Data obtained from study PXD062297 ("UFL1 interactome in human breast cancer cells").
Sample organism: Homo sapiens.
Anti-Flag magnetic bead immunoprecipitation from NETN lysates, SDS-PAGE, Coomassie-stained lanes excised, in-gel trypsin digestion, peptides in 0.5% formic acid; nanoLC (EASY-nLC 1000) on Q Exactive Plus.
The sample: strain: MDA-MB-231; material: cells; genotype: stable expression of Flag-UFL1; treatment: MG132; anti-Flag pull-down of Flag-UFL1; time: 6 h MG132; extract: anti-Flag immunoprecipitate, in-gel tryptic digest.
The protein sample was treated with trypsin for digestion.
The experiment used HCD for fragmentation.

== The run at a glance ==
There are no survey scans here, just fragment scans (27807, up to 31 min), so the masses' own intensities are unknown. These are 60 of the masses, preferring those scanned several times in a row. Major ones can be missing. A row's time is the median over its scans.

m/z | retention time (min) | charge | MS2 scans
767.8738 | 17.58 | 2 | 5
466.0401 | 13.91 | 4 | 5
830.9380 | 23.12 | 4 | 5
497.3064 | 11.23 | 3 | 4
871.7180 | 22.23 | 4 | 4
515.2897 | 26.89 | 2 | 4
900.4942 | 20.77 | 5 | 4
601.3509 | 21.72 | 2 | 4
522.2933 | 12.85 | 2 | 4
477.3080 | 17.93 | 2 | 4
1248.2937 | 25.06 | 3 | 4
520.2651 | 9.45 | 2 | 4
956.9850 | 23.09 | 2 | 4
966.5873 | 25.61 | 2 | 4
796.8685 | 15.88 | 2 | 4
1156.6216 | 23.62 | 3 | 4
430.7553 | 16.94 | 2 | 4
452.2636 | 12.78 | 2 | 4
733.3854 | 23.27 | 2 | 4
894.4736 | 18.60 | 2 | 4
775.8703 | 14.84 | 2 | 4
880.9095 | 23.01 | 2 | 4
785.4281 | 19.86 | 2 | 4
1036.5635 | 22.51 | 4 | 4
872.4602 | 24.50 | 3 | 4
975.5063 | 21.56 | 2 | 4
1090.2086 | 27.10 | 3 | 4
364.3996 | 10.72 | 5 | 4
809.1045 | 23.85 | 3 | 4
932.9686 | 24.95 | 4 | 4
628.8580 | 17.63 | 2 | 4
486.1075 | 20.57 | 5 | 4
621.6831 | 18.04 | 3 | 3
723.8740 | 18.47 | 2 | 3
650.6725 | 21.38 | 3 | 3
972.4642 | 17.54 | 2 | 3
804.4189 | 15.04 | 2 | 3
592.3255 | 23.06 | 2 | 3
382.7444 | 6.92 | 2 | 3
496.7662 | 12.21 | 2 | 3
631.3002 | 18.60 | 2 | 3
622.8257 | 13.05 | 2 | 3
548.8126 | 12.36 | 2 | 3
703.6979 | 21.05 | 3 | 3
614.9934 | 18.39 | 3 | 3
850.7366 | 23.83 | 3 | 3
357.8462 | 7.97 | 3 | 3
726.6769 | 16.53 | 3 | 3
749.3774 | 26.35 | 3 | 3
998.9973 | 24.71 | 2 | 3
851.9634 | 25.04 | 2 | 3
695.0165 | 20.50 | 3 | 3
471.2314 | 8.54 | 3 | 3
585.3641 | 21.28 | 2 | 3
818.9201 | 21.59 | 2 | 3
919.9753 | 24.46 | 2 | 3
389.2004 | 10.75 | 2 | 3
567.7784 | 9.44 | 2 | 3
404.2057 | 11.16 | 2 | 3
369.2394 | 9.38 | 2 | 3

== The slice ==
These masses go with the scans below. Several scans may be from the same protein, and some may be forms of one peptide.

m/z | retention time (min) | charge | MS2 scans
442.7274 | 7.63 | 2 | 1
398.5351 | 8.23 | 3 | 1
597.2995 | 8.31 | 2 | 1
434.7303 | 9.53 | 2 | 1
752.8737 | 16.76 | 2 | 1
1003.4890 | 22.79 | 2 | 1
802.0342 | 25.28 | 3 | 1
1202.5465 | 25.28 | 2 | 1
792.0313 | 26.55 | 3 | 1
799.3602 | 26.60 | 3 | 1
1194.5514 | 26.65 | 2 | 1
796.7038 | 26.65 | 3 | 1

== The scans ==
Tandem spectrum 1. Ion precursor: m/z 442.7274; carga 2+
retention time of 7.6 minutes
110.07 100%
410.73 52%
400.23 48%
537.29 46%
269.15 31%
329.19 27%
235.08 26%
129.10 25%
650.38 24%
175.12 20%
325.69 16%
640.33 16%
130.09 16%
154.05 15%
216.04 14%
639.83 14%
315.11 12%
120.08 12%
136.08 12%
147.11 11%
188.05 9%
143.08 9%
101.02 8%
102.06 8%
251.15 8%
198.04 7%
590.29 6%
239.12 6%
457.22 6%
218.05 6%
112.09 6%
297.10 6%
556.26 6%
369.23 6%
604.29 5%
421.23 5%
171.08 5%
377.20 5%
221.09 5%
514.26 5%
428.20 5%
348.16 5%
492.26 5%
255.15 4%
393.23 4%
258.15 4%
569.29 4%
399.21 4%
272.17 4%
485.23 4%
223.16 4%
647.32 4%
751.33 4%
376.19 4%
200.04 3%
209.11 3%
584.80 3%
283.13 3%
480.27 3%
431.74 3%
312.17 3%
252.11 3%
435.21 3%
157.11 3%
Peak labels: 175.12 (y(1)), 329.19 (y(3)), 400.23 (y(4)), 537.29 (y(5)), 269.15 (y(5)++), 650.38 (y(6)), 325.69 (y(6)++), 399.21 (y(7)++), 235.08 (b(2)), 348.16 (b(3)), 485.23 (b(4)), 556.26 (b(5)), 157.11 (y(1)-H2O), 312.17 (y(3)-NH3), 171.08 (b(2)-CH4SO), 457.22 (a(4)), 410.73 (parent-CH4SO++), 209.11 (int HA), 223.16 (int LH-CO), 251.15 (int LH), 110.07 (immonium H), 112.09 (immonium R-NH3)
Likeliest peptide: SM[Oxidation]LHAPGR
Match probability: 98%

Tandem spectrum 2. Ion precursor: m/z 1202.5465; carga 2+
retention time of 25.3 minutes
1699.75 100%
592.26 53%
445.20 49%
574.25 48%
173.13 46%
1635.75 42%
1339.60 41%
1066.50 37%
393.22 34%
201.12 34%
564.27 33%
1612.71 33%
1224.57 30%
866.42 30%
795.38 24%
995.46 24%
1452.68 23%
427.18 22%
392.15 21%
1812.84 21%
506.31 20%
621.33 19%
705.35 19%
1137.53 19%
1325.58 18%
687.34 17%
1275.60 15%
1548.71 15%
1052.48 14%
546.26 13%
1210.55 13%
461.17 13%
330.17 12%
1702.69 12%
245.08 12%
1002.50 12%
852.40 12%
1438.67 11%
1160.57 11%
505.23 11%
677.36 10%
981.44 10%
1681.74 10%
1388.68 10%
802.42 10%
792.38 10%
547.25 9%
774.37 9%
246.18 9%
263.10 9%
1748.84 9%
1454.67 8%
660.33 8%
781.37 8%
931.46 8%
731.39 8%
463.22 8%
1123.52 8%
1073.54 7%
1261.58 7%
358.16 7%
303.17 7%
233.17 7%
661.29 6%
Peak labels: 246.18 (y(2)), 393.22 (y(3)), 506.31 (y(4)), 621.33 (y(5)), 795.38 (y(6)), 866.42 (y(7)), 995.46 (y(8)), 1066.50 (y(9)), 1137.53 (y(10)), 1224.57 (y(11)), 1339.60 (y(12)), 1452.68 (y(13)), 1612.71 (y(14)), 1699.75 (y(15)), 1812.84 (y(16)), 201.12 (b(2)), 330.17 (b(3)), 445.20 (b(4)), 592.26 (b(5)), 705.35 (b(6)), 792.38 (b(7)), 802.42 (y(7)-CH4SO), 931.46 (y(8)-CH4SO), 1002.50 (y(9)-CH4SO), 1073.54 (y(10)-CH4SO), 1160.57 (y(11)-CH4SO), 1275.60 (y(12)-CH4SO), 1388.68 (y(13)-CH4SO), 1548.71 (y(14)-CH4SO), 1635.75 (y(15)-CH4SO), 1681.74 (y(15)-H2O), 427.18 (b(4)-H2O), 574.25 (b(5)-H2O), 687.34 (b(6)-H2O), 774.37 (b(7)-H2O), 173.13 (a(2)), 564.27 (a(5)), 677.36 (a(6)), 245.08 (int ED), 263.10 (int DF), 358.16 (int IED), 392.15 (int EDF), 463.22 (int DFIS), 505.23 (int IEDF)
Likeliest peptide: SIEDFISC[Carbamidomethyl]LDSAAEAC[Propionamide]DIM[Oxidation]VK
Match probability: 90%

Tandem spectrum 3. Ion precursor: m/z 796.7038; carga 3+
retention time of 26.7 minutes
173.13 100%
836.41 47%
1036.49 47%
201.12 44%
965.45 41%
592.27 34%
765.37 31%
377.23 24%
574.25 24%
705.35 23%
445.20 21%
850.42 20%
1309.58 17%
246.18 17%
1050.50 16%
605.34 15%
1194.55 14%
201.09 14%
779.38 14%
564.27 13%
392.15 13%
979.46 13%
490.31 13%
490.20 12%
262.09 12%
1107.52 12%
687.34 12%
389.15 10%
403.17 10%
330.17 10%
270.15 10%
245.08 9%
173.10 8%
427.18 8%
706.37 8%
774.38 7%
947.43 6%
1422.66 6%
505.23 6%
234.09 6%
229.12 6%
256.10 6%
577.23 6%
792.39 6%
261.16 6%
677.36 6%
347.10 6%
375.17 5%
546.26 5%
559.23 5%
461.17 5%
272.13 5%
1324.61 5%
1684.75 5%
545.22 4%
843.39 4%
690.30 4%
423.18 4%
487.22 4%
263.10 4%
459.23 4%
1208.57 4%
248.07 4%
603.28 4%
Peak labels: none made
Likeliest peptide: not identified

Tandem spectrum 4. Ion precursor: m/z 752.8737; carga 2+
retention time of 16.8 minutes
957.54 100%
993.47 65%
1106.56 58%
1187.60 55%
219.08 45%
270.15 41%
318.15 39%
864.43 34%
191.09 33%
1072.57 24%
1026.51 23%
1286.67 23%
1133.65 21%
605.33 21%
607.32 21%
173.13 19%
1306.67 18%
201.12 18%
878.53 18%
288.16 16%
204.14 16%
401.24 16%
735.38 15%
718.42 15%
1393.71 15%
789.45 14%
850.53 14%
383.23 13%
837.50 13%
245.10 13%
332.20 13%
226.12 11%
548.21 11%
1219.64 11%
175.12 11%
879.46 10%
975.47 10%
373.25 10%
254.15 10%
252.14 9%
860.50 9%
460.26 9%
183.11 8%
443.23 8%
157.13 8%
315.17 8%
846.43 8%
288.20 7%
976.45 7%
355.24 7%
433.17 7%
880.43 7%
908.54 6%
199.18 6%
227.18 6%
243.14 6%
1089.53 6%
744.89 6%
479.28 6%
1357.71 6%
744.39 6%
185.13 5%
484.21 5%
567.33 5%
Peak labels: 175.12 (y(1)), 288.20 (y(2)), 605.33 (y(5)), 718.42 (y(6)), 789.45 (y(7)), 860.50 (y(8)), 957.54 (y(9)), 479.28 (y(9)++), 1072.57 (y(10)), 1187.60 (y(11)), 1286.67 (y(12)), 1357.71 (y(13)), 219.08 (b(2)), 318.15 (b(3)), 548.21 (b(5)), 254.15 (b(3)-CH4SO), 484.21 (b(5)-CH4SO), 191.09 (a(2))
Likeliest peptide: M[Oxidation]AVDDPAAITSEIR
Match probability: 99%

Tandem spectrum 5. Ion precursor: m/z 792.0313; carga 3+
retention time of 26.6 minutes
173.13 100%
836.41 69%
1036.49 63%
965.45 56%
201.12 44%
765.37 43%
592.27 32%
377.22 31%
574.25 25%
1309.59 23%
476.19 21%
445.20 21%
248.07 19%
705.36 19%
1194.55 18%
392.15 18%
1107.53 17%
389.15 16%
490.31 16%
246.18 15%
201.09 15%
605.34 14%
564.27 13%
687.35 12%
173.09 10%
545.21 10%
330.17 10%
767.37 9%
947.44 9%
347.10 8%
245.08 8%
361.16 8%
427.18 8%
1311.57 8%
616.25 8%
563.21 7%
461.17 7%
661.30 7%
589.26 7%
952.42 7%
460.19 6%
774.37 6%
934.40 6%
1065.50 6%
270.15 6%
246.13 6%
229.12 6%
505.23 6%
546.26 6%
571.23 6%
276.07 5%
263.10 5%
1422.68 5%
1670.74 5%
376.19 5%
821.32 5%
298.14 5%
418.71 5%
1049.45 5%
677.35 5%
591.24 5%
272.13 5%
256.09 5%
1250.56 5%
Compared with scan 2, this peptide measures about 30.01 Da lighter. Recurring here: scan 2's b(2), b(3), b(4), b(5), b(6) and y(2). Moved by the same mass: that scan's y(6) to 765.37, y(7) to 836.41, y(8) to 965.45, y(9) to 1036.49, y(10) to 1107.53.
Peak labels: 246.18 (y(2)), 377.22 (y(3)), 490.31 (y(4)), 605.34 (y(5)), 765.37 (y(6)), 836.41 (y(7)), 418.71 (y(7)++), 965.45 (y(8)), 1036.49 (y(9)), 1107.53 (y(10)), 1194.55 (y(11)), 1309.59 (y(12)), 1422.68 (y(13)), 201.12 (b(2)), 330.17 (b(3)), 445.20 (b(4)), 592.27 (b(5)), 705.36 (b(6)), 952.42 (b(8)), 1065.50 (b(9)), 947.44 (y(8)-H2O), 427.18 (b(4)-H2O), 574.25 (b(5)-H2O), 687.35 (b(6)-H2O), 774.37 (b(7)-H2O), 934.40 (b(8)-H2O), 173.13 (a(2)), 564.27 (a(5)), 173.09 (int AE-CO), 201.09 (int AE), 229.12 (int LD), 245.08 (int ED), 248.07 (int SC[Carbamidomethyl]), 263.10 (int DF), 272.13 (int AAE), 276.07 (int C[Carbamidomethyl]D), 347.10 (int AC[Carbamidomethyl]D), 376.19 (int DFI), 389.15 (int C[Carbamidomethyl]LD), 392.15 (int EDF), 476.19 (int SC[Carbamidomethyl]LD), 505.23 (int IEDF)
Likeliest peptide: SIEDFISC[Carbamidomethyl]LDSAAEAC[Carbamidomethyl]DIMVK
Match probability: 99%

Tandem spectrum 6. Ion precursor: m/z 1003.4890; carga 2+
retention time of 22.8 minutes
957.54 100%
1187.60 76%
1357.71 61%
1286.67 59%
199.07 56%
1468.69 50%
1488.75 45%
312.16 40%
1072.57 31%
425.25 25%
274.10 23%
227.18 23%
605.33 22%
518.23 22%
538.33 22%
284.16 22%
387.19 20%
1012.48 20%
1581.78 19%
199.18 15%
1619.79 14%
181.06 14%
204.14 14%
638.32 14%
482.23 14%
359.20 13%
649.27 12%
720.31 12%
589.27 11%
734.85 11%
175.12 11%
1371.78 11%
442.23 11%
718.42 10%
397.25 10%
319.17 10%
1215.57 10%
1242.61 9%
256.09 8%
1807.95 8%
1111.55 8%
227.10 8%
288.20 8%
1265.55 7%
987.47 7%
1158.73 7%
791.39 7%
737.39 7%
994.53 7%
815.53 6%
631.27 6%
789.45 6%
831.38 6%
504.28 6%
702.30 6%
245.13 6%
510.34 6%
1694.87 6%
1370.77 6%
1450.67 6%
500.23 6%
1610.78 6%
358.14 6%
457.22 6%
Relative to scan 4, the neutral mass is about 501.23 Da heavier. The peaks in common include scan 4's y(5), y(6), y(7), y(9), y(10), y(11), y(12) and y(13). Shifted by that mass: scan 4's b(2) to 720.31 (b(7) here).
Peak labels: 175.12 (y(1)), 288.20 (y(2)), 504.28 (y(4)), 605.33 (y(5)), 718.42 (y(6)), 789.45 (y(7)), 957.54 (y(9)), 1072.57 (y(10)), 1187.60 (y(11)), 1286.67 (y(12)), 1357.71 (y(13)), 1488.75 (y(14)), 1619.79 (y(15)), 274.10 (b(3)), 387.19 (b(4)), 518.23 (b(5)), 649.27 (b(6)), 720.31 (b(7)), 256.09 (b(3)-H2O), 500.23 (b(5)-H2O), 702.30 (b(7)-H2O), 359.20 (a(4)), 245.13 (int LM)
Likeliest peptide: ASDLMMAVDDPAAITSEIR
Match probability: 99%

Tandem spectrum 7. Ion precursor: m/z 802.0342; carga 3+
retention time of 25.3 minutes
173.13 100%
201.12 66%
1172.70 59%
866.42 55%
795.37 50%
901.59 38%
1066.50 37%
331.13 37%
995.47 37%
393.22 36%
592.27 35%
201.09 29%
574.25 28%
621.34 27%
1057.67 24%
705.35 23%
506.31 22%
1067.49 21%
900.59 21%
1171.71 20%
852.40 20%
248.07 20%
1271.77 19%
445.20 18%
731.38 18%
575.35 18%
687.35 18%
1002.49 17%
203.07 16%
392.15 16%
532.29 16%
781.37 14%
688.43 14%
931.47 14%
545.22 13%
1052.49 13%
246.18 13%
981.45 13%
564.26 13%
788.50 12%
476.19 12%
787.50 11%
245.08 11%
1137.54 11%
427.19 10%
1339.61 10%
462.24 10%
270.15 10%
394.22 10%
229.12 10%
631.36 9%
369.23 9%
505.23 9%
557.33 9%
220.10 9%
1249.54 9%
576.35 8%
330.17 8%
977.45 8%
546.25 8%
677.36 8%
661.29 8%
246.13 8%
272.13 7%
The same neutral mass as scan 2, in a different charge state and at about the same time. Recurring here: scan 2's y(4), y(5), y(6), y(7), y(8), y(9), y(10) and y(12).
Peak labels: 246.18 (y(2)), 393.22 (y(3)), 506.31 (y(4)), 621.34 (y(5)), 795.37 (y(6)), 866.42 (y(7)), 995.47 (y(8)), 1066.50 (y(9)), 1137.54 (y(10)), 1339.61 (y(12)), 201.12 (b(2)), 330.17 (b(3)), 445.20 (b(4)), 592.27 (b(5)), 705.35 (b(6)), 557.33 (y(5)-CH4SO), 731.38 (y(6)-CH4SO), 931.47 (y(8)-CH4SO), 977.45 (y(8)-H2O), 661.29 (y(12)-H2O++), 427.19 (b(4)-H2O), 574.25 (b(5)-H2O), 687.35 (b(6)-H2O), 1249.54 (b(11)-H2O), 173.13 (a(2)), 677.36 (a(6)), 201.09 (int AE), 203.07 (int DS), 229.12 (int LD), 245.08 (int ED), 248.07 (int SC[Carbamidomethyl]), 272.13 (int AAE), 392.15 (int EDF), 476.19 (int SC[Carbamidomethyl]LD), 505.23 (int IEDF)
Likeliest peptide: SIEDFISC[Carbamidomethyl]LDSAAEAC[Propionamide]DIM[Oxidation]VK
Match probability: 90%

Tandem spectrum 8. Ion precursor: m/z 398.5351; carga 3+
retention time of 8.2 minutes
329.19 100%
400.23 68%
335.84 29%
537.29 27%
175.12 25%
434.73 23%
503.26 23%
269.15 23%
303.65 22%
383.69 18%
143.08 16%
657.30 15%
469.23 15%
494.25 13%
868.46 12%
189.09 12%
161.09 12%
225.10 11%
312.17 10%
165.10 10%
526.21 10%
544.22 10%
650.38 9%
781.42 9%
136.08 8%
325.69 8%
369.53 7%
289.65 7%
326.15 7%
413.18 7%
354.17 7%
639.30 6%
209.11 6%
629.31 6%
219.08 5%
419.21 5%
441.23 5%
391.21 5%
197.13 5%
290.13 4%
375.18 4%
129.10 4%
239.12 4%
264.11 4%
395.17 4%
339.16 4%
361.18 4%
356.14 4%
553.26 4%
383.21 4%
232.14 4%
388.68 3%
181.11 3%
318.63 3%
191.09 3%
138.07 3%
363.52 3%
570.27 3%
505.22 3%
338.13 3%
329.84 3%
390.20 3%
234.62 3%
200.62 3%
Relative to scan 1, this peptide measures about 309.14 Da heavier. The peaks in common include that scan's y(1), y(3), y(4), y(5), y(5)++, y(6) and y(6)++. Moved by the same mass: that scan's b(2) to 544.22 (b(5) here), b(3) to 657.30 (b(6) here).
Peak labels: 175.12 (y(1)), 232.14 (y(2)), 329.19 (y(3)), 165.10 (y(3)++), 400.23 (y(4)), 200.62 (y(4)++), 537.29 (y(5)), 269.15 (y(5)++), 650.38 (y(6)), 325.69 (y(6)++), 781.42 (y(7)), 391.21 (y(7)++), 868.46 (y(8)), 434.73 (y(8)++), 503.26 (y(9)++), 335.84 (y(9)+++), 369.53 (y(10)+++), 189.09 (b(2)), 326.15 (b(3)), 413.18 (b(4)), 544.22 (b(5)), 657.30 (b(6)), 312.17 (y(3)-NH3), 383.21 (y(4)-NH3), 494.25 (y(9)-H2O++), 395.17 (b(4)-H2O), 526.21 (b(5)-H2O), 639.30 (b(6)-H2O), 388.68 (b(7)-H2O++), 161.09 (a(2)), 629.31 (a(6)), 181.11 (int HA-CO), 191.09 (int SM-CO), 209.11 (int HA), 219.08 (int SM), 225.10 (int HS), 239.12 (int TH), 338.13 (int HSM-H2O), 356.14 (int HSM), 469.23 (int HSML)
Likeliest peptide: STHSMLHAPGR
Match probability: 99%

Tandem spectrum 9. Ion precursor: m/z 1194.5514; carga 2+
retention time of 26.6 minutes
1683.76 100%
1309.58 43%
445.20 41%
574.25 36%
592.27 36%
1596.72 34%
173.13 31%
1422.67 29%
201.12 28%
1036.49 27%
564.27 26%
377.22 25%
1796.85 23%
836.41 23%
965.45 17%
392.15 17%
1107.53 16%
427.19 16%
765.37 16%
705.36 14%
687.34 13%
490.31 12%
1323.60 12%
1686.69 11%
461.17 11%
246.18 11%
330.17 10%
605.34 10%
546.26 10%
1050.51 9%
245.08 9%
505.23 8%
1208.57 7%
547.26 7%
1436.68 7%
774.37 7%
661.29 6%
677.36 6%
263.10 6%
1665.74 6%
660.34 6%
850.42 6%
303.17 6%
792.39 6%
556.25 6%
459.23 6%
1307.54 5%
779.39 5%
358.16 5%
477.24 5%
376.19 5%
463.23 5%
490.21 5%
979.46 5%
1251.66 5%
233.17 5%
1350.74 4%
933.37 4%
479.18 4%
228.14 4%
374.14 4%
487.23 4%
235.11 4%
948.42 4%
Compared with scan 5, the neutral mass is about 14.02 Da heavier. Shared peaks include scan 5's y(3), y(4), y(5), y(6), y(7), y(8), y(9) and y(10). Shifted by that mass: scan 5's y(12) to 1323.60, y(13) to 1436.68.
Peak labels: 246.18 (y(2)), 377.22 (y(3)), 490.31 (y(4)), 605.34 (y(5)), 765.37 (y(6)), 836.41 (y(7)), 965.45 (y(8)), 1036.49 (y(9)), 1107.53 (y(10)), 1323.60 (y(12)), 1436.68 (y(13)), 1596.72 (y(14)), 1683.76 (y(15)), 1796.85 (y(16)), 201.12 (b(2)), 330.17 (b(3)), 445.20 (b(4)), 592.27 (b(5)), 705.36 (b(6)), 792.39 (b(7)), 948.42 (y(8)-NH3), 1665.74 (y(15)-H2O), 427.19 (b(4)-H2O), 574.25 (b(5)-H2O), 687.34 (b(6)-H2O), 774.37 (b(7)-H2O), 173.13 (a(2)), 564.27 (a(5)), 677.36 (a(6)), 235.11 (int DF-CO), 245.08 (int ED), 263.10 (int DF), 358.16 (int IED), 374.14 (int EDF-H2O), 376.19 (int DFI), 392.15 (int EDF), 459.23 (int DIMV), 463.23 (int DFIS), 505.23 (int IEDF)
Likeliest peptide: SIEDFISC[Carbamidomethyl]LD[Methyl]SAAEAC[Carbamidomethyl]DIMVK
Match probability: 60%

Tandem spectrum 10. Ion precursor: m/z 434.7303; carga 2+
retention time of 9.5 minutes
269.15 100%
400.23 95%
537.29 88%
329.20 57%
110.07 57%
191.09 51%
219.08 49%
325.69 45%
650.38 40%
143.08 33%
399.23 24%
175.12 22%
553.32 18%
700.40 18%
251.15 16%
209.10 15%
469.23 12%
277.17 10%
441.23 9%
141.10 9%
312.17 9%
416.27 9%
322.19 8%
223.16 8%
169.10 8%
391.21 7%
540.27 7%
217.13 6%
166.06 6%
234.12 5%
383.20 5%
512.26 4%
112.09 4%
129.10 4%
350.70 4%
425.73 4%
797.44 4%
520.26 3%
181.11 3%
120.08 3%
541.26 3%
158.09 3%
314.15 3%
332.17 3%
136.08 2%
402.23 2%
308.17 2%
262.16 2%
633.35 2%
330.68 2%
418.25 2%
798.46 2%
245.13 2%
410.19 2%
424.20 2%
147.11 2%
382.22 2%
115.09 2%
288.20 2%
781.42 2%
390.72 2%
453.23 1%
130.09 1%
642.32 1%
Relative to scan 1, this peptide measures about 15.99 Da lighter. The peaks in common include scan 1's y(1), y(3), y(4), y(5), y(5)++, y(6) and y(6)++. Shifted by that mass, divided by the ion's charge: scan 1's b(2) to 219.08, b(3) to 332.17, b(4) to 469.23, b(5) to 540.27, y(7)++ to 391.21.
Peak labels: 175.12 (y(1)), 329.20 (y(3)), 400.23 (y(4)), 537.29 (y(5)), 269.15 (y(5)++), 650.38 (y(6)), 325.69 (y(6)++), 781.42 (y(7)), 391.21 (y(7)++), 219.08 (b(2)), 332.17 (b(3)), 469.23 (b(4)), 540.27 (b(5)), 158.09 (y(1)-NH3), 312.17 (y(3)-NH3), 382.22 (y(4)-H2O), 383.20 (y(4)-NH3), 520.26 (y(5)-NH3), 633.35 (y(6)-NH3), 314.15 (b(3)-H2O), 191.09 (a(2)), 441.23 (a(4)), 512.26 (a(5)), 425.73 (parent-H2O++), 141.10 (int AP-CO), 169.10 (int AP), 181.11 (int HA-CO), 209.10 (int HA), 223.16 (int LH-CO), 251.15 (int LH), 322.19 (int LHA), 110.07 (immonium H), 112.09 (immonium R-NH3)
Likeliest peptide: SMLHAPGR
Match probability: 99%

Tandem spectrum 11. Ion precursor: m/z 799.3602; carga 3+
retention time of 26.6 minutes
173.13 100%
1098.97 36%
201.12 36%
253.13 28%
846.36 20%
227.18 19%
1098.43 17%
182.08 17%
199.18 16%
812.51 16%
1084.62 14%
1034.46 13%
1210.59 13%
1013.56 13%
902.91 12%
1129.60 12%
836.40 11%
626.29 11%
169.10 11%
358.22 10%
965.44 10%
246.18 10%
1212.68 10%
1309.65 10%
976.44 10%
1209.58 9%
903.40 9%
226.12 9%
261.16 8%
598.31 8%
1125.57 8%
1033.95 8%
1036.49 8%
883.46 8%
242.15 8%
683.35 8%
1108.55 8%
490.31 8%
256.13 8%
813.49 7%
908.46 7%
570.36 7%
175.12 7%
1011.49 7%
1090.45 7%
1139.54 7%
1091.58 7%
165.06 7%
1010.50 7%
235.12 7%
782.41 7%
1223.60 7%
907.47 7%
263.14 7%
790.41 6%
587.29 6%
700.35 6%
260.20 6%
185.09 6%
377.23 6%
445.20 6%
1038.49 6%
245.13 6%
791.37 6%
Against scan 5, the neutral mass is about 21.99 Da heavier. Recurring here: that scan's b(2), b(4), y(2), y(3), y(4), y(7), y(8) and y(9).
Peak labels: 246.18 (y(2)), 377.23 (y(3)), 490.31 (y(4)), 836.40 (y(7)), 965.44 (y(8)), 1036.49 (y(9)), 846.36 (y(15)++), 902.91 (y(16)++), 976.44 (y(17)++), 1033.95 (y(18)++), 201.12 (b(2)), 445.20 (b(4)), 173.13 (a(2)), 1034.46 (y(18)++ isotope)
Likeliest peptide: SIEDFISC[Carbamidomethyl]LDSAAEAC[Carbamidomethyl]DIMVK, carrying a sodium ion in place of a proton (+21.982 Da) at an undetermined site
Match probability: 90%

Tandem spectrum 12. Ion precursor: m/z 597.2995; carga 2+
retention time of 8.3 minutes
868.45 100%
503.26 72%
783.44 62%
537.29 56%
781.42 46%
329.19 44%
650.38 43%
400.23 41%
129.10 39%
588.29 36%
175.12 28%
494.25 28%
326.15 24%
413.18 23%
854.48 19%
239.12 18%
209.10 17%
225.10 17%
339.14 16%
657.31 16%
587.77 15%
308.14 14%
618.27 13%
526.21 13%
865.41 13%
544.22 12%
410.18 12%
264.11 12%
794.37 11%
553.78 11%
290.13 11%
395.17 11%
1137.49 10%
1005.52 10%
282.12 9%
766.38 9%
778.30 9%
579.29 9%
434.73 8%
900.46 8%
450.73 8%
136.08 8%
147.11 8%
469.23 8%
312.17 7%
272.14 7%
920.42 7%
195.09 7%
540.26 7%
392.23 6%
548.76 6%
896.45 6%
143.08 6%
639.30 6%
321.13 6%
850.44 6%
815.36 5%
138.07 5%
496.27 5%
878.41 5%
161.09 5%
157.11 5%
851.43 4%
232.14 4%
Same neutral mass as scan 8, in a different charge state and at about the same time. Shared peaks include that scan's y(3), y(4), y(5), y(6), y(7), y(8), y(8)++ and y(9)++.
Peak labels: 175.12 (y(1)), 232.14 (y(2)), 329.19 (y(3)), 400.23 (y(4)), 537.29 (y(5)), 650.38 (y(6)), 781.42 (y(7)), 868.45 (y(8)), 434.73 (y(8)++), 1005.52 (y(9)), 503.26 (y(9)++), 553.78 (y(10)++), 326.15 (b(3)), 413.18 (b(4)), 544.22 (b(5)), 657.31 (b(6)), 794.37 (b(7)), 865.41 (b(8)), 157.11 (y(1)-H2O), 312.17 (y(3)-NH3), 850.44 (y(8)-H2O), 851.43 (y(8)-NH3), 494.25 (y(9)-H2O++), 308.14 (b(3)-H2O), 395.17 (b(4)-H2O), 526.21 (b(5)-H2O), 639.30 (b(6)-H2O), 161.09 (a(2)), 766.38 (a(7)), 209.10 (int HA), 225.10 (int HS), 239.12 (int TH), 469.23 (int HSML)
Likeliest peptide: STHSMLHAPGR
Match probability: 99%

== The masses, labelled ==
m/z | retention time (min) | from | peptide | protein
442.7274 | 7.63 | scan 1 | SM[Oxidation]LHAPGR | UFL1
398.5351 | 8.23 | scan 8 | STHSMLHAPGR | UFL1
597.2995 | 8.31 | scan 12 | STHSMLHAPGR | UFL1
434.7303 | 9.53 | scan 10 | SMLHAPGR | UFL1
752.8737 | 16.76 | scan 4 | M[Oxidation]AVDDPAAITSEIR | UFL1
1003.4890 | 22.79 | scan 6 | ASDLMMAVDDPAAITSEIR | UFL1
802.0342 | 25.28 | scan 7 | SIEDFISC[Carbamidomethyl]LDSAAEAC[Propionamide]DIM[Oxidation]VK | UFL1
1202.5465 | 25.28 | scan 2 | SIEDFISC[Carbamidomethyl]LDSAAEAC[Propionamide]DIM[Oxidation]VK | UFL1
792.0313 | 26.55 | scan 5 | SIEDFISC[Carbamidomethyl]LDSAAEAC[Carbamidomethyl]DIMVK | UFL1
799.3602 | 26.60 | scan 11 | SIEDFISC[Carbamidomethyl]LDSAAEAC[Carbamidomethyl]DIMVK with a sodium ion in place of a proton (+21.982 Da); the site is not settled | UFL1
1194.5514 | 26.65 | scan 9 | SIEDFISC[Carbamidomethyl]LD[Methyl]SAAEAC[Carbamidomethyl]DIMVK (uncertain) | UFL1, if the peptide is right
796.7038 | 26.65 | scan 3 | unassigned | -

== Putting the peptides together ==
- Scans 1, 2, 4, 5, 6, 7, 8, 10, 11 and 12: 5 peptides of E3 UFM1-protein ligase 1 (UFL1, O94874). These scans cover residues 590-608, 634-654 and 697-707 of its 794 residues. Scan 9 may belong here too.